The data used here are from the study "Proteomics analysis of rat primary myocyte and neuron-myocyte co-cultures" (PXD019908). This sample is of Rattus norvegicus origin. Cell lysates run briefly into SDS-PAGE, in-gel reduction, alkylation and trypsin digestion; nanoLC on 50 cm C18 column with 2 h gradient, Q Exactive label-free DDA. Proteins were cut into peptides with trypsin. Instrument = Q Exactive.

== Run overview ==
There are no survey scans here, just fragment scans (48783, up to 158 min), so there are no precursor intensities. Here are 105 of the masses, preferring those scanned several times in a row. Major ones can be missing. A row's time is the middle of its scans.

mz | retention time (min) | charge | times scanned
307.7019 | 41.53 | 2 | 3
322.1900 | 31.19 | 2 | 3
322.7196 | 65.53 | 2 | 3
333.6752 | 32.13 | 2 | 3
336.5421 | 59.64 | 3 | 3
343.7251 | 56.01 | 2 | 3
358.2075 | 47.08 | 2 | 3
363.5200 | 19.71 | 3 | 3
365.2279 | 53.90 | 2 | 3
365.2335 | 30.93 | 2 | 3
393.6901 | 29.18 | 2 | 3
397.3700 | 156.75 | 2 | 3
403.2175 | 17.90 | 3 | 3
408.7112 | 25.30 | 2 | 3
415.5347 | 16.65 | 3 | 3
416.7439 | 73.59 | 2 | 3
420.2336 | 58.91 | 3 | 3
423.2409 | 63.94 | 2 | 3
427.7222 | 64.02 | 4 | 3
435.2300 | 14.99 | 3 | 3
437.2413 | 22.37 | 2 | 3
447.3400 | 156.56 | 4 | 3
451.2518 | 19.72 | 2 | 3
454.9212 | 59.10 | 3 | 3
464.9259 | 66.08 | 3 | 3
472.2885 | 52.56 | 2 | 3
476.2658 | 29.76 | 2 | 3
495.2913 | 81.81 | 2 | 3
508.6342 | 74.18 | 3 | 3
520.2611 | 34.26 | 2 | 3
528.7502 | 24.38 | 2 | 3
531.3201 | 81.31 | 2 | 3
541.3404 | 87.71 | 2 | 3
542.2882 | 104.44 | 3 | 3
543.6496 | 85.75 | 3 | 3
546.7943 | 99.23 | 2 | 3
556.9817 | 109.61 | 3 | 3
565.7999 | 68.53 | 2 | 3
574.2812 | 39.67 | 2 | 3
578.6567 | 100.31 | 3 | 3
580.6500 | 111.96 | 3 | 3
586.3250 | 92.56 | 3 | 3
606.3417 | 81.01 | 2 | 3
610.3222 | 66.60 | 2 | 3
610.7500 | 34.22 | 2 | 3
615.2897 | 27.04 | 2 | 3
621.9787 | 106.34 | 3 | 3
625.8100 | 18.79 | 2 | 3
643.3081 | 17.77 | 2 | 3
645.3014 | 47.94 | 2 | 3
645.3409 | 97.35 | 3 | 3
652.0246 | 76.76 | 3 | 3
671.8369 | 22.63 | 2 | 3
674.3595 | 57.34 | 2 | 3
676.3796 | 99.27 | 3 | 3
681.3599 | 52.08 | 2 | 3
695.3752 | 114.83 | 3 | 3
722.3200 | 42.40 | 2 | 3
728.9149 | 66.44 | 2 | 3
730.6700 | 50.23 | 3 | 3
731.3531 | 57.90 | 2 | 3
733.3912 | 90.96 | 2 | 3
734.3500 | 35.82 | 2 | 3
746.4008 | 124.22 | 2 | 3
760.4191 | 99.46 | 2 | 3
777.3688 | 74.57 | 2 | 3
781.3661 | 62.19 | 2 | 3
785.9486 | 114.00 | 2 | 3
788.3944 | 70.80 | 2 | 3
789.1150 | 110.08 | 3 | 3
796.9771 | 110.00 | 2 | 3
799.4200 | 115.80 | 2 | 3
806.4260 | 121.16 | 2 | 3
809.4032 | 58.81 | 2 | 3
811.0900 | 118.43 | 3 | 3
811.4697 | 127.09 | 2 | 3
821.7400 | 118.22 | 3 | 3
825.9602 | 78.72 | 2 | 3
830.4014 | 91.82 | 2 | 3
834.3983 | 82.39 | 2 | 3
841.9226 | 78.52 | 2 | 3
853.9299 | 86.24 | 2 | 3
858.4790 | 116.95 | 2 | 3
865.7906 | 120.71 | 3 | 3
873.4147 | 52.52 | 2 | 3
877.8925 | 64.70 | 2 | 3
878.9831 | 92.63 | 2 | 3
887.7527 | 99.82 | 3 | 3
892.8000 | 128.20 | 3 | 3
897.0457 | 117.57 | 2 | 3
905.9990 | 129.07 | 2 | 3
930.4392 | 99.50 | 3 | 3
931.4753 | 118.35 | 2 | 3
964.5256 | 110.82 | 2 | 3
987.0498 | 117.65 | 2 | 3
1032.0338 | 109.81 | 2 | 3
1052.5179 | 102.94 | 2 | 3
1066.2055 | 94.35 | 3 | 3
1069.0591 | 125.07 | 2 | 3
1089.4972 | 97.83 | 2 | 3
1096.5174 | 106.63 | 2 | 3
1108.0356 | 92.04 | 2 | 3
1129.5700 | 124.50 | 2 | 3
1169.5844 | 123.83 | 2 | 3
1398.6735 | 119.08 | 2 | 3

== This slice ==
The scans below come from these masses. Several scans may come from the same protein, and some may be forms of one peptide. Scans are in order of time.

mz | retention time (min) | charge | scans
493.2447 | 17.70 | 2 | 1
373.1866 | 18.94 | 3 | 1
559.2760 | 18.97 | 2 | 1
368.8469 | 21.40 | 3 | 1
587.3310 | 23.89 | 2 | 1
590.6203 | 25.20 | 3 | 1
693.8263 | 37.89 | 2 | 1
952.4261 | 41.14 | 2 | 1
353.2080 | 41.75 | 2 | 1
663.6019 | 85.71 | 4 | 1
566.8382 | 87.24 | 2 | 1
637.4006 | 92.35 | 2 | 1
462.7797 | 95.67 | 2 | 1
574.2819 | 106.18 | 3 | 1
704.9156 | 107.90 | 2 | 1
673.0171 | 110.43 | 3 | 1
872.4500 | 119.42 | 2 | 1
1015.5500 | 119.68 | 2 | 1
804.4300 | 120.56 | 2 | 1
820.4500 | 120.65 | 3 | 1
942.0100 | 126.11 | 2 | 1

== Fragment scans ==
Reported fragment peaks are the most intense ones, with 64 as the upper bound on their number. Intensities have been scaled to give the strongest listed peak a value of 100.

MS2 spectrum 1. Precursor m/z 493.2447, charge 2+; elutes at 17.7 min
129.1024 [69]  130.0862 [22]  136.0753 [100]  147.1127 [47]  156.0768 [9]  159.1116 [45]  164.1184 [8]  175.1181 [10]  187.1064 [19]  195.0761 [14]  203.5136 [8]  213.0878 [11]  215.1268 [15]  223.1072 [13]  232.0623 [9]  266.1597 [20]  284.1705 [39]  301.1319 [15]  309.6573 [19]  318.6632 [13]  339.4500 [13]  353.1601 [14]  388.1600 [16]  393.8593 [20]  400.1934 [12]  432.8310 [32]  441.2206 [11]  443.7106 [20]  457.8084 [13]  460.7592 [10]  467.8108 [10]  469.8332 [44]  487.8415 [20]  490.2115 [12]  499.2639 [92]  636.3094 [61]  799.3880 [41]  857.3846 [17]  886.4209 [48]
Peak identities: {"y1 +K": 147.11, "y2 +H": 284.17, "y4 +SQ": 499.26, "y5 +H": 636.31, "y5^2+": 318.66, "y6 +Y": 799.39, "y6^2+": 400.19, "y7 +S": 886.42, "y7^2+": 443.71, "b2 +VS": 187.11, "y1-18": 129.10, "y1-17": 130.09, "y2-18": 266.16, "y5-18^2+": 309.66, "a2": 159.11, "int(SYH)": 388.16, "int(HSQH)": 490.21, "immonium Y": 136.08}
Peptide: VSYHSQHK
Certainty: very strong
From: Extracellular sulfatase (Sulf2, A0A8I6A3G4)

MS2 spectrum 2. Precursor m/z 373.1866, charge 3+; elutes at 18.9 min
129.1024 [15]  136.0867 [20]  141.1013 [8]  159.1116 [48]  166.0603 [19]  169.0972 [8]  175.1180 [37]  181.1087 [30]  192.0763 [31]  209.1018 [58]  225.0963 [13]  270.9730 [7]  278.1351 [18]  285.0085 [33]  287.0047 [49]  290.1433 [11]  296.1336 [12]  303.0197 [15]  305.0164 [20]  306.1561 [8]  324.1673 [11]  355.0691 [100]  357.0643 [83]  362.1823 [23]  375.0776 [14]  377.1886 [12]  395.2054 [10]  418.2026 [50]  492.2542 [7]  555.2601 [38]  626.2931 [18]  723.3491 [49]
Peak identities: {"y1 +R": 175.12, "y2 +D": 290.14, "y3 +Q": 418.20, "y4 +H": 555.26, "y4^2+": 278.14, "y5 +A": 626.29, "y6 +P": 723.35, "y6^2+": 362.18, "b2 +AH": 209.10, "b3 +S": 296.13, "b4 +V": 395.21, "b5 +P": 492.25, "b4-18": 377.19, "a2": 181.11, "int(PA-28)": 141.10, "int(PA)": 169.10, "int(HS)": 225.10, "int(PAH)": 306.16, "int(HSV)": 324.17}
Peptide: AHSVPAHQDR
Certainty: very strong
From: Holocytochrome c-type synthase (Hccs, D3ZL85)

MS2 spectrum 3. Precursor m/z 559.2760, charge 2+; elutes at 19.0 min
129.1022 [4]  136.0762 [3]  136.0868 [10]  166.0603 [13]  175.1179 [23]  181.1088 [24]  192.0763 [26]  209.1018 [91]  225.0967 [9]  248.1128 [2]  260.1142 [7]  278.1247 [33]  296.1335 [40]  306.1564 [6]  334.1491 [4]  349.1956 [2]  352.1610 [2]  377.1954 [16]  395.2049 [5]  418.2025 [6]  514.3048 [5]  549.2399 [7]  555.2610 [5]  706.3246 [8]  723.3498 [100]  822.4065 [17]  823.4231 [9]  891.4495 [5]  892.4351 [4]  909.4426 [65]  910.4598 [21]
Same neutral mass as scan 2, in a different charge state and at about the same time. Recurring here: that scan's b2, b3, b4, y1, y3, y4 and y6.
Peak identities: {"y1 +R": 175.12, "y3 +QD": 418.20, "y4 +H": 555.26, "y6 +PA": 723.35, "y8 +SV": 909.44, "b2 +AH": 209.10, "b3 +S": 296.13, "b4 +V": 395.20, "y6-17": 706.32, "b3-18": 278.12, "b4-18": 377.20, "a2": 181.11, "int(HS)": 225.10, "int(PAH)": 306.16, "int(PAHQD)": 549.24}
Peptide: AHSVPAHQDR
Certainty: very strong
From: Holocytochrome c-type synthase (Hccs, D3ZL85)

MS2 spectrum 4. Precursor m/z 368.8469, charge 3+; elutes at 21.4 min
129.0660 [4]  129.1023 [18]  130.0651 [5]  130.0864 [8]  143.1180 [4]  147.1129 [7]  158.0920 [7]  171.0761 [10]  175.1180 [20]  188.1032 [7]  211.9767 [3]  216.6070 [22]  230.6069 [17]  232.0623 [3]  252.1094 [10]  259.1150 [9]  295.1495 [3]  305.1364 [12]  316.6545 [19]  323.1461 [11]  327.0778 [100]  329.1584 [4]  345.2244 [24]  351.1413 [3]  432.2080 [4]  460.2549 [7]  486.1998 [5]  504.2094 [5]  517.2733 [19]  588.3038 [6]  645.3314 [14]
Peak identities: {"y1 +R": 175.12, "y3 +GL": 345.22, "y4 +N(+0.98)": 460.25, "y5 +G": 517.27, "y6 +A": 588.30, "y7 +G": 645.33, "b2 +HN": 252.11, "b3 +A": 323.15, "b4^2+ +H": 230.61, "b5^2+ +G": 259.12, "y1-17": 158.09, "b3-18": 305.14, "a3": 295.15, "int(GA)": 129.07}
Peptide: HNAHGAGN(+0.98)GLR
Certainty: very strong
From: Protein phosphatase 1B (Ppm1b, P35815)

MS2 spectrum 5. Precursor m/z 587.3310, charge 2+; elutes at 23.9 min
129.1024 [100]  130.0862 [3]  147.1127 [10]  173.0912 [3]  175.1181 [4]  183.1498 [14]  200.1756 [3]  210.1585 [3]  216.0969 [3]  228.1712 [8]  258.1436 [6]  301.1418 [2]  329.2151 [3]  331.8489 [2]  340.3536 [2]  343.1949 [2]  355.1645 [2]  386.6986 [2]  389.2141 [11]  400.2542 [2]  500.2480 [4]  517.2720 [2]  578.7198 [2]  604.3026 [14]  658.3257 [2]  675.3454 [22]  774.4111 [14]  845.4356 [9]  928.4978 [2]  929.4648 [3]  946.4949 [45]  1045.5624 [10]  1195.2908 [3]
Peak identities: {"y1 +K": 147.11, "y3 +NQ": 389.21, "y4 +Q": 517.27, "y5 +S": 604.30, "y6 +A": 675.35, "y7 +V": 774.41, "y8 +A": 845.44, "y9 +T": 946.49, "y10 +V": 1045.56, "b2 +KV": 228.17, "b3 +T": 329.22, "b4 +A": 400.25, "y1-18": 129.10, "y1-17": 130.09, "y2-17": 258.14, "y4-17": 500.25, "y9-17": 929.46, "b2-18": 210.16, "a2": 200.18, "int(TA)": 173.09, "int(SQ)": 216.10, "int(TAVA)": 343.19}
Peptide: KVTAVASQNQK
Certainty: very strong
From: Transmembrane protein 214 (Tmem214, A1L1L2)

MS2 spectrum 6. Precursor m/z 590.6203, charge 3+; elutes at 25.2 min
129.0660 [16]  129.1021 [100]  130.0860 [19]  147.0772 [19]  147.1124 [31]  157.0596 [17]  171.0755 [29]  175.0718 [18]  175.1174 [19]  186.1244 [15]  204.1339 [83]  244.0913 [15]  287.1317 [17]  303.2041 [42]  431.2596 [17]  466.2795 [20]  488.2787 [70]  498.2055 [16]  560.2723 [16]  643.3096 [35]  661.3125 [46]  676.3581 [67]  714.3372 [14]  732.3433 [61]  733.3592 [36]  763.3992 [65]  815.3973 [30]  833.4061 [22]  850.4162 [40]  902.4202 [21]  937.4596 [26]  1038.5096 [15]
Peak identities: {"y1 +K": 147.11, "y2 +G": 204.13, "y3 +V": 303.20, "y5 +GA": 431.26, "y6 +G": 488.28, "y8 +ST": 676.36, "y9 +S": 763.40, "y10 +S": 850.42, "y11 +S": 937.46, "y12 +T": 1038.51, "b6": 560.27, "b7 +T": 661.31, "b8 +A": 732.34, "b9 +T": 833.41, "y1-18": 129.10, "y1-17": 130.09, "y2-18": 186.12, "b7-18": 643.31, "b8-18": 714.34, "b9-18": 815.40, "b10-18": 902.42, "int(GA)": 129.07, "int(SS-28)": 147.08, "int(SS-18)": 157.06, "int(SS)": 175.07, "int(TGGA)": 287.13}
Peptide: KEGTGSTATSSSSTGGAVGK
Certainty: very strong
From: Eukaryotic translation initiation factor 3 subunit H (Eif3h, Q6P9U8)

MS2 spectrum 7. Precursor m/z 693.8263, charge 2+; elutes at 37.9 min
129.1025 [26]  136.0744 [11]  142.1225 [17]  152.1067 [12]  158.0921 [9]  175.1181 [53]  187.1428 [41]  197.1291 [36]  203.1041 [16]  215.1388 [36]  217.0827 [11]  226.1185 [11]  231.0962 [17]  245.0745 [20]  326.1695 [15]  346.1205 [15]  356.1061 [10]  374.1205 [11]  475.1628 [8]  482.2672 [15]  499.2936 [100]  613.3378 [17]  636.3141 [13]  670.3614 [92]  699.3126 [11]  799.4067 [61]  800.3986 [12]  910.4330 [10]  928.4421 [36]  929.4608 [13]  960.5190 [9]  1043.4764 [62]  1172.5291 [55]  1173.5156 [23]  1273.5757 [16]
Peak identities: {"y1 +R": 175.12, "y4 +PQV": 499.29, "y5 +N": 613.34, "y6 +G": 670.36, "y7 +E": 799.41, "y8 +E": 928.44, "y9 +D": 1043.48, "y10 +E": 1172.53, "y11 +T": 1273.58, "b2 +LT": 215.14, "y1-17": 158.09, "y4-17": 482.27, "y8-18": 910.43, "b2-18": 197.13, "b3-18": 326.17, "a2": 187.14, "int(TE-28)": 203.10, "int(ED-28)": 217.08, "int(PQ)": 226.12, "int(TE)": 231.10, "int(ED)": 245.07, "int(EDE-18)": 356.11, "int(EDE)": 374.12, "int(TEDE)": 475.16}
Peptide: LTEDEEGNPQVR
Certainty: very strong
From: Dihydrolipoamide acetyltransferase component of pyruvate dehydrogenase complex (Pdhx, A0ABK0LDD1)

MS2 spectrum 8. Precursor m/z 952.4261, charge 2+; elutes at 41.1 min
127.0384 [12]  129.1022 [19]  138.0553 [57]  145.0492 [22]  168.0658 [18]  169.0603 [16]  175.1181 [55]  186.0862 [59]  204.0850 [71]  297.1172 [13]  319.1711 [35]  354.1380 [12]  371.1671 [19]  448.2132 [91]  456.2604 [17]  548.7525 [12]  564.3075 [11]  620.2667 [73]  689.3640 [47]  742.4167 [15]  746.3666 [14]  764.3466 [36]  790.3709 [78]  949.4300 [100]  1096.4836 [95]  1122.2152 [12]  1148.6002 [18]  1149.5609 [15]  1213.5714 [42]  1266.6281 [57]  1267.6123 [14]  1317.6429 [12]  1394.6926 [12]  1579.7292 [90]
Peak identities: none
Peptide: no reliable match

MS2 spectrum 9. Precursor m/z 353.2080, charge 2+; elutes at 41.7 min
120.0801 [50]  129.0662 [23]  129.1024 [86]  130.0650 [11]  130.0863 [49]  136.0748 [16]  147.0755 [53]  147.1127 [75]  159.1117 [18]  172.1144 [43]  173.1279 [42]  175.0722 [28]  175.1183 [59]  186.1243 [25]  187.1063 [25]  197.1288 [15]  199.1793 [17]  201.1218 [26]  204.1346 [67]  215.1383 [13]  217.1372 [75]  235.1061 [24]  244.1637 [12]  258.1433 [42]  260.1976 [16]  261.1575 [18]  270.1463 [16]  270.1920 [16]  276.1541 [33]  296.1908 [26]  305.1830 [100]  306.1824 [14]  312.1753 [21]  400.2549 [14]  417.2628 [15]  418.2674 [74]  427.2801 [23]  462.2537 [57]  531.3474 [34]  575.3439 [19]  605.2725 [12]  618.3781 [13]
Peak identities: {"y1 +K": 147.11, "y2 +G": 204.13, "y3 +T": 305.18, "y4 +L": 418.27, "y5 +I": 531.35, "y6 +S": 618.38, "b2 +SS": 175.07, "y1-18": 129.10, "y1-17": 130.09, "y2-18": 186.12, "y2-17": 187.11, "y4-18": 400.25, "y4-17^2+": 201.12, "b3-18": 270.15, "a2": 147.08, "int(LT-18)": 197.13, "int(LT)": 215.14}
Peptide: SSILTGK
Certainty: very strong
From: Extracellular sulfatase (Sulf2, A0A8I6A3G4)

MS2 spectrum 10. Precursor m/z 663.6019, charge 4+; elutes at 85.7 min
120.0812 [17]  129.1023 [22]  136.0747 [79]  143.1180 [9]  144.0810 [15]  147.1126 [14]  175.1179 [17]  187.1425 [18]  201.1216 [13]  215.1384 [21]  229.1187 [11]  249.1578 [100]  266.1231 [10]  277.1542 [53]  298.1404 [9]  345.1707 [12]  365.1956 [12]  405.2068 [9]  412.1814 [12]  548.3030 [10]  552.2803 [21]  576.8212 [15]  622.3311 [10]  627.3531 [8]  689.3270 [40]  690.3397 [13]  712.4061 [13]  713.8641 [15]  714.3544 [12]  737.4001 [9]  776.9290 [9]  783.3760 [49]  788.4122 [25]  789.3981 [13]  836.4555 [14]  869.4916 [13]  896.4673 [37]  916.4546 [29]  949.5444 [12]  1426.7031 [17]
Peak identities: {"y1 +R": 175.12, "y3 +TE": 405.21, "y4 +F": 552.28, "y5 +H": 689.33, "y5^2+": 345.17, "y6 +V": 788.41, "y7 +Q": 916.45, "y12": 1426.70, "y12^2+": 713.86, "b2 +IY": 277.15, "a2": 249.16, "int(IT-28)": 187.14, "int(IT)": 215.14, "int(HQ)": 266.12, "int(PAE)": 298.14, "int(PAEN)": 412.18, "immonium F": 120.08, "immonium Y": 136.07}
Peptide: IYITLTGVHQVPAENVQVHFTER
Certainty: strong
From: Calcyclin-binding protein (Cacybp, Q6AYK6)

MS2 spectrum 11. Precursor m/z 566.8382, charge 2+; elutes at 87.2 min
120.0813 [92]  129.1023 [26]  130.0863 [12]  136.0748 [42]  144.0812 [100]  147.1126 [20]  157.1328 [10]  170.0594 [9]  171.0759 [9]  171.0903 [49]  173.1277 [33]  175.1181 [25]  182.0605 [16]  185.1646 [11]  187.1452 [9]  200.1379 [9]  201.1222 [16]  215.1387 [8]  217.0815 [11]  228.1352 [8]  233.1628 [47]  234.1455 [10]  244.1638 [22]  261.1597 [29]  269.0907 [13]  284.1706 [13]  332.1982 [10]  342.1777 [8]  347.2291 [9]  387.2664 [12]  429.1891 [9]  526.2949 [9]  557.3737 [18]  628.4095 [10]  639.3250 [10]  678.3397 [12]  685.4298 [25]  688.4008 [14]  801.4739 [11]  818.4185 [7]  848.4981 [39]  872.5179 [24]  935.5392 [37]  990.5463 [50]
Peak identities: {"y1 +K": 147.11, "y2 +S": 234.15, "y3 +I": 347.23, "y6 +QNV": 688.40, "y7 +I": 801.47, "y8 +A": 872.52, "b2 +LF": 261.16, "b3 +A": 332.20, "y1-18": 129.10, "y1-17": 130.09, "a2": 233.16, "int(QNV)": 342.18, "immonium F": 120.08}
Peptide: LFAIQNVISK
Certainty: very strong
From: Glb1l protein (Glb1l, F7FBB9)

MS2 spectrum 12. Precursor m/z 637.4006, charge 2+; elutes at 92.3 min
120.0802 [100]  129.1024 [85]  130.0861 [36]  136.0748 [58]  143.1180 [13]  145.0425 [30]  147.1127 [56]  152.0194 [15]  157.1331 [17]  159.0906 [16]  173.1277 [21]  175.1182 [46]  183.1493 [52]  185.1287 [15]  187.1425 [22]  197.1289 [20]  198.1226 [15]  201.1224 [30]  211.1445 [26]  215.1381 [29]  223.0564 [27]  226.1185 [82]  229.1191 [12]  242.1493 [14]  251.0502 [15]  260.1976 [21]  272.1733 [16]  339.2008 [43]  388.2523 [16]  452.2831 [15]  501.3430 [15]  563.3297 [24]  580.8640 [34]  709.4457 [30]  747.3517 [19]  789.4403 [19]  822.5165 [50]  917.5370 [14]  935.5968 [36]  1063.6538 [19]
Peak identities: {"y1 +K": 147.11, "y2 +L": 260.20, "y4 +GA": 388.25, "y5 +L": 501.34, "y7 +AH": 709.45, "y8 +L": 822.52, "y9 +I": 935.60, "y10 +Q": 1063.65, "y11^2+ +P": 580.86, "b2 +LP": 211.14, "b3 +Q": 339.20, "b4 +I": 452.28, "y1-18": 129.10, "y1-17": 130.09, "a2": 183.15, "int(LGA)": 242.15}
Peptide: LPQILAHLGALK
Certainty: very strong
From: Queuosine 5'-phosphate N-glycosylase/hydrolase (Qng1, A6KAK3)

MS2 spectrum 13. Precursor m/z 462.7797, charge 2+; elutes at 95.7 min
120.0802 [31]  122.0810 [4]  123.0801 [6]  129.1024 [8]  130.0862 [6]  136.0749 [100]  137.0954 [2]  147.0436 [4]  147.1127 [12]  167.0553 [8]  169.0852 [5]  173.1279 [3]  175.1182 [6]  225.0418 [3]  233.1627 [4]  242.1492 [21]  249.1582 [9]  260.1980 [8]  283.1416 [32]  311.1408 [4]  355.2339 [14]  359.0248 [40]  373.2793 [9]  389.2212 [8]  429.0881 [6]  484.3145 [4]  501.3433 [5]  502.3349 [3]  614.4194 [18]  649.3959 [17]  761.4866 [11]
Peak identities: {"y1 +K": 147.11, "y2 +L": 260.20, "y3 +L": 373.28, "y4 +Q": 501.34, "y5 +L": 614.42, "y6 +F": 761.49, "b2 +YF": 311.14, "y1-18": 129.10, "y1-17": 130.09, "y4-17": 484.31, "a2": 283.14, "int(LQ)": 242.15, "int(LQL)": 355.23, "int(FLQ)": 389.22, "immonium F": 120.08, "immonium Y": 136.07}
Peptide: YFLQLLK
Certainty: very strong
From: Type-1 angiotensin II receptor A (Agtr1, P25095) (or a close relative)

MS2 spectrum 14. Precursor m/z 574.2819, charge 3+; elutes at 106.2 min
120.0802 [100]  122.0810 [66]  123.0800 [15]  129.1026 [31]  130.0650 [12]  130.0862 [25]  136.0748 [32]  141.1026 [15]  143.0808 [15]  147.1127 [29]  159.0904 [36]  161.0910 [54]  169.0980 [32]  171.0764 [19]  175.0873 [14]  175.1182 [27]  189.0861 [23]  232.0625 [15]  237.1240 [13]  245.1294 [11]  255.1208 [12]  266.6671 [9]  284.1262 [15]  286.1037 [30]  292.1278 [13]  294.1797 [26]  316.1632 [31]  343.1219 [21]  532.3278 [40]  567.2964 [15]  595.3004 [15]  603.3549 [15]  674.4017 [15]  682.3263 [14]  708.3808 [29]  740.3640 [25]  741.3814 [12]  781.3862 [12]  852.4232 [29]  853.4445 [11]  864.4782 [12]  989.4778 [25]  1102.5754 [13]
Peak identities: {"y1 +K": 147.11, "y2 +F": 294.18, "y4 +SW": 567.30, "y5 +D": 682.33, "y6 +V": 781.39, "y7 +A": 852.42, "y8 +H": 989.48, "y9 +L": 1102.58, "b2 +TS": 189.09, "y1-18": 129.10, "y1-17": 130.09, "b2-18": 171.08, "b3-18": 286.10, "a2": 161.09, "int(PA-28)": 141.10, "int(PA)": 169.10, "int(PAF)": 316.16, "immonium F": 120.08, "immonium W": 159.09}
Peptide: TSDPAFLHAVDSWFK
Certainty: very strong
From: Glb1l protein (Glb1l, F7FBB9)

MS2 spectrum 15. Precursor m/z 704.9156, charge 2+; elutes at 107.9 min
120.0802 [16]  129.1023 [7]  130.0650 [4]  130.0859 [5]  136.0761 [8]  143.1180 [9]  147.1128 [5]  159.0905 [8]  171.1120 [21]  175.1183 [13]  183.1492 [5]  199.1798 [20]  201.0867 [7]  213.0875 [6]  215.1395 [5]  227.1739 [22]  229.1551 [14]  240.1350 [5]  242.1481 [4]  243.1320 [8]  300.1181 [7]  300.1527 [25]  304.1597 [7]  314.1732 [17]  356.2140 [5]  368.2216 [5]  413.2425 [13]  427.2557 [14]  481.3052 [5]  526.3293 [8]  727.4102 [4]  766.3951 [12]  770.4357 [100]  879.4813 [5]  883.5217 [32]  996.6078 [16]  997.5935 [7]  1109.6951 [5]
Peak identities: {"y1 +R": 175.12, "y7": 770.44, "y8 +L": 883.52, "y9 +L": 996.61, "y10 +L": 1109.70, "b2 +VA": 171.11, "b3 +E": 300.15, "b4 +L": 413.24, "b5 +L": 526.33, "a2": 143.12, "int(AE)": 201.09, "int(PAA)": 240.14, "int(AEL)": 314.17, "int(AELL)": 427.26, "immonium W": 159.09}
Peptide: VAELLLPAAVAWR
Certainty: very strong
From: Queuosine 5'-phosphate N-glycosylase/hydrolase (Qng1, A6KAK3)

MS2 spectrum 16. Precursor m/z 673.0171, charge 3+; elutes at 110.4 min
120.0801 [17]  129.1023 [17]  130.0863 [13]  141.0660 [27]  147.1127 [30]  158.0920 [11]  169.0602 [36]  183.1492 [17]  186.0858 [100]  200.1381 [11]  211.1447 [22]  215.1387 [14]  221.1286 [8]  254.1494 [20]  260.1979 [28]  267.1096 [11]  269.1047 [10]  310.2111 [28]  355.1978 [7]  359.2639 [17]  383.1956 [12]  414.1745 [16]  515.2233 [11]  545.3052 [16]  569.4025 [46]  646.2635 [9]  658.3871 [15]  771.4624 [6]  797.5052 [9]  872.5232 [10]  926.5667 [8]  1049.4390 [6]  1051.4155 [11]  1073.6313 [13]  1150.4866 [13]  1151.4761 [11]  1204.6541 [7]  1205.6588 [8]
Peak identities: {"y1 +K": 147.11, "y2 +I": 260.20, "y3 +V": 359.26, "y5 +PI": 569.40, "y7 +EV": 797.51, "y8 +E": 926.57, "y9 +F": 1073.63, "y10 +M": 1204.65, "b2 +AN": 186.09, "y1-18": 129.10, "y1-17": 130.09, "b2-17": 169.06, "b4-17": 383.20, "a2": 158.09, "int(PI-28)": 183.15, "int(PI)": 211.14, "int(IT)": 215.14, "int(EH)": 267.11, "int(HM)": 269.10, "int(VPI)": 310.21, "int(FEH)": 414.17, "int(TFEH)": 515.22, "immonium F": 120.08, "y10 13C": 1205.66}
Peptide: ANITFEHMFEEVPIVIK
Certainty: very strong
From: Eukaryotic translation initiation factor 3 subunit H (Eif3h, Q6P9U8)

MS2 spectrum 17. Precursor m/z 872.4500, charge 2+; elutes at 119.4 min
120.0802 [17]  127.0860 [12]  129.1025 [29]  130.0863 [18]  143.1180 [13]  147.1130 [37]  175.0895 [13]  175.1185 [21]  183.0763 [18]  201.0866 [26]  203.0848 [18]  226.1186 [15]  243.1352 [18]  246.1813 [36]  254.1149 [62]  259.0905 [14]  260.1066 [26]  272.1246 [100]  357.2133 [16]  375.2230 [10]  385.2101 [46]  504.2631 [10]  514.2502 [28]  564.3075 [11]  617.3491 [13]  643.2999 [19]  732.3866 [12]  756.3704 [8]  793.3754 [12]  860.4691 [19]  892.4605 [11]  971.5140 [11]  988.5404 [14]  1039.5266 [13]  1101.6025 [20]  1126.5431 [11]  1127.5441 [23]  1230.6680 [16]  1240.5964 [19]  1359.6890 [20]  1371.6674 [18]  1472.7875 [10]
Peak identities: {"y1 +K": 147.11, "y2 +V": 246.18, "y3 +E": 375.22, "y4 +E": 504.26, "y5 +L": 617.35, "y6 +D": 732.39, "y7 +K": 860.47, "y8 +Q": 988.54, "y9 +L": 1101.60, "y10 +E": 1230.67, "y11 +E": 1359.69, "y12 +L": 1472.79, "b2 +(+42.01)-AS": 201.09, "b3 +A": 272.12, "b4 +L": 385.21, "b5 +E": 514.25, "b6 +E": 643.30, "b7 +L": 756.37, "b10 +QKD": 1127.54, "y1-18": 129.10, "y1-17": 130.09, "y3-18": 357.21, "y8-17": 971.51, "b2-18": 183.08, "b3-18": 254.11, "int(LE)": 243.14, "int(EE)": 259.09}
Peptide: (+42.01)-ASALEELQKDLEEVK
Certainty: very strong
From: Calcyclin-binding protein (Cacybp, Q6AYK6)

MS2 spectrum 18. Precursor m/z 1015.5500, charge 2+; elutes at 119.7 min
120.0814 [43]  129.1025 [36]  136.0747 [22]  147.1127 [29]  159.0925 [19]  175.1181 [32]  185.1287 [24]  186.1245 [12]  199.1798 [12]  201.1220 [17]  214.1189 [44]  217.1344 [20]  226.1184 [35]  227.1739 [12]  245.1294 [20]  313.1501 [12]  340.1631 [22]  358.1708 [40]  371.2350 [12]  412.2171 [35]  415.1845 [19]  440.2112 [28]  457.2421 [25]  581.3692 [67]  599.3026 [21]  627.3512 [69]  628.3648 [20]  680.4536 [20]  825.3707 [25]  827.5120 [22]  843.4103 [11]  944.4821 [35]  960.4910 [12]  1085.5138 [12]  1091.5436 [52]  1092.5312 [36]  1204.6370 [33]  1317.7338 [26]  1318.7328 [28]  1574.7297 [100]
Peak identities: {"y1 +R": 175.12, "y6": 627.35, "y9 +TTD": 944.48, "y10 +F": 1091.54, "y11 +L": 1204.64, "y12 +L": 1317.73, "b2 +AL": 185.13, "b6": 599.30, "int(GPQG)": 340.16, "int(LGDE)": 415.18, "immonium F": 120.08, "y12 13C": 1318.73}
Peptide: ALLGDEILLFTTDGPQGLR isolated at M+1
Certainty: strong
From: Glb1l protein (Glb1l, F7FBB9)

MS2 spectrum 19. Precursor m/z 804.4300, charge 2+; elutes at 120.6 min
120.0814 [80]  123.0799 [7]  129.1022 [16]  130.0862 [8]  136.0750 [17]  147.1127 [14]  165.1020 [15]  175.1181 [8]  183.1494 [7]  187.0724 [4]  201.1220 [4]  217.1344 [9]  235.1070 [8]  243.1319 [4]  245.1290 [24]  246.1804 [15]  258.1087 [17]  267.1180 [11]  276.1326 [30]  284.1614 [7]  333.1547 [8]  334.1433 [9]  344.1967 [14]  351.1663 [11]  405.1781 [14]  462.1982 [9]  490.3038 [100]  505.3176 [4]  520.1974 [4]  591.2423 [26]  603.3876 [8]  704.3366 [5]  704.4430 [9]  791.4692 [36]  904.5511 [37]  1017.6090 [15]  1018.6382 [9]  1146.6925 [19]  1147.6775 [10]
Peak identities: {"y1 +K": 147.11, "y2 +V": 246.18, "y4 +PF": 490.30, "y5 +L": 603.39, "y6 +T": 704.44, "y7 +S": 791.47, "y8 +I": 904.55, "y10 +EI": 1146.69, "b2 +AD": 187.07, "b3 +F": 334.14, "b4 +Q": 462.20, "b5 +E": 591.24, "b6 +I": 704.34, "y1-18": 129.10, "y1-17": 130.09, "int(IS)": 201.12, "int(PF-28)": 217.13, "int(PF)": 245.13, "int(QE)": 258.11, "int(FQ)": 276.13, "int(PFV)": 344.20, "int(FQE)": 405.18, "immonium F": 120.08}
Peptide: ADFQEIISTLPFVK
Certainty: strong
From: Protein TANC1 (Tanc1, Q6F6B3)

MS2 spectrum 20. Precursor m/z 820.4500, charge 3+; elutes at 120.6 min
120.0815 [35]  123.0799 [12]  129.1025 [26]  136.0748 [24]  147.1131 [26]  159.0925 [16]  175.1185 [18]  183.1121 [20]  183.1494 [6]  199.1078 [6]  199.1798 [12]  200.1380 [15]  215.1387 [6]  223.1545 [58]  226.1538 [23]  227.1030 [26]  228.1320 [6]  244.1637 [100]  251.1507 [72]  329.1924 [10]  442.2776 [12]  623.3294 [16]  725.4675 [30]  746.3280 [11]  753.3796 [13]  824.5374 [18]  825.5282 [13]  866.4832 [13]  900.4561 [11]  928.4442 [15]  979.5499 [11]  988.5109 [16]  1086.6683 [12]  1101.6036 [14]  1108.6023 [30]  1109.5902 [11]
Peak identities: {"y1 +K": 147.11, "y2 +P": 244.16, "y8": 988.51, "y9 +L": 1101.60, "b2 +HL": 251.15, "b7": 753.38, "b8 +L": 866.48, "b9 +L": 979.55, "b10 +E": 1108.60, "b11^2+ +H": 623.33, "y1-18": 129.10, "y2-18": 226.15, "a2": 223.15, "int(LT)": 215.14, "immonium W": 159.09}
Peptide: HLSQSSLLLEHLLTSWEQIPK
Certainty: strong
From: Transmembrane protein 214 (Tmem214, A1L1L2)

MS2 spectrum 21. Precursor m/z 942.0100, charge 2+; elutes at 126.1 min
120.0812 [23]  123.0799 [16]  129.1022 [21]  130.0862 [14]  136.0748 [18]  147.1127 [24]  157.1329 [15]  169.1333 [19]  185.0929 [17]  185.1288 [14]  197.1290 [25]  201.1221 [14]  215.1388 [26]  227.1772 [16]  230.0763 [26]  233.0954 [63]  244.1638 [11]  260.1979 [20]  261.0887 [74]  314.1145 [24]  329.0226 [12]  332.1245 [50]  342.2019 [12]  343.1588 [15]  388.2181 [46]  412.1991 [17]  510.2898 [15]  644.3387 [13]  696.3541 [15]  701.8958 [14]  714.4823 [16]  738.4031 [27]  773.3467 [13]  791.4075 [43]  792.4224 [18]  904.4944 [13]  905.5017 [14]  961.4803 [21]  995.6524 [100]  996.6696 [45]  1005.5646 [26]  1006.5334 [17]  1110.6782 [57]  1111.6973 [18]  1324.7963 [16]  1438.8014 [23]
Peak identities: {"y1 +K": 147.11, "y2 +I": 260.20, "y6": 714.48, "y9 +PAI": 995.65, "y10 +D": 1110.68, "y13 +DNV": 1438.80, "b2 +EM": 261.09, "b3 +A": 332.12, "b7": 773.35, "y1-18": 129.10, "y1-17": 130.09, "b3-18": 314.11, "a2": 233.10, "int(AL-28)": 157.13, "int(AL)": 185.13, "int(IL)": 227.18, "int(DN)": 230.08, "int(ILD)": 342.20, "int(LDN)": 343.16, "int(PAILD)": 510.29}
Peptide: EMALDNVDPAILDLIIK
Certainty: very strong
From: Kelch-like protein 41 (Klhl41, Q9ER30)

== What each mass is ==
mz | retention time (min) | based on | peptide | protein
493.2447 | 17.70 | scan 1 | VSYHSQHK | Sulf2
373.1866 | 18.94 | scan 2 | AHSVPAHQDR | Hccs
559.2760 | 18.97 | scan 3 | AHSVPAHQDR | Hccs
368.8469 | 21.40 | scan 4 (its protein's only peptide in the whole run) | HNAHGAGN(+0.98)GLR | Ppm1b (rests on one peptide)
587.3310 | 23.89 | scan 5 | KVTAVASQNQK | Tmem214
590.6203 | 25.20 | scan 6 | KEGTGSTATSSSSTGGAVGK | Eif3h
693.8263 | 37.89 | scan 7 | LTEDEEGNPQVR | Pdhx
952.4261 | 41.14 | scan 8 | unlabelled | -
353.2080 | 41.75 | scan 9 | SSILTGK | Sulf2
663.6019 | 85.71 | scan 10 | IYITLTGVHQVPAENVQVHFTER | Cacybp
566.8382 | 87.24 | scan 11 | LFAIQNVISK | Glb1l
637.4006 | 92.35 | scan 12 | LPQILAHLGALK | Qng1
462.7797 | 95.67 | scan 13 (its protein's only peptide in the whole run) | YFLQLLK | Agtr1 (or a close relative) (rests on one peptide)
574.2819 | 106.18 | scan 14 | TSDPAFLHAVDSWFK | Glb1l
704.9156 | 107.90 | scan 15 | VAELLLPAAVAWR | Qng1
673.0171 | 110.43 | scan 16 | ANITFEHMFEEVPIVIK | Eif3h
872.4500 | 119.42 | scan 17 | (+42.01)-ASALEELQKDLEEVK | Cacybp
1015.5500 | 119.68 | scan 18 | ALLGDEILLFTTDGPQGLR isolated at M+1 | Glb1l
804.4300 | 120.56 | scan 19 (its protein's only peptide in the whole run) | ADFQEIISTLPFVK | Tanc1 (rests on one peptide)
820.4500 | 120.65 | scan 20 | HLSQSSLLLEHLLTSWEQIPK | Tmem214
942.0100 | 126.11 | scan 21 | EMALDNVDPAILDLIIK | Klhl41

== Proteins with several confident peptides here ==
- Scans 1 and 9: 2 peptides of Extracellular sulfatase (Sulf2, A0A8I6A3G4). These scans cover residues 210-216 and 787-794 of its 992 residues.
- Scans 5 and 20: 2 peptides of Transmembrane protein 214 (Tmem214, A1L1L2). These scans cover residues 92-102 and 408-428 of its 685 residues.
- Scans 6 and 16: 2 peptides of Eukaryotic translation initiation factor 3 subunit H (Eif3h, Q6P9U8). These scans cover residues 5-24 and 190-206 of its 352 residues.
- Scans 10 and 17: 2 peptides of Calcyclin-binding protein (Cacybp, Q6AYK6). These scans cover residues 2-16 and 90-112 of its 229 residues.
- Scans 11, 14 and 18: 3 peptides of Glb1l protein (Glb1l, F7FBB9). These scans cover residues 143-157, 203-221 and 341-350 of its 646 residues.
- Scans 12 and 15: 2 peptides of Queuosine 5'-phosphate N-glycosylase/hydrolase (Qng1, A6KAK3). These scans cover residues 33-45 and 242-253 of its 341 residues.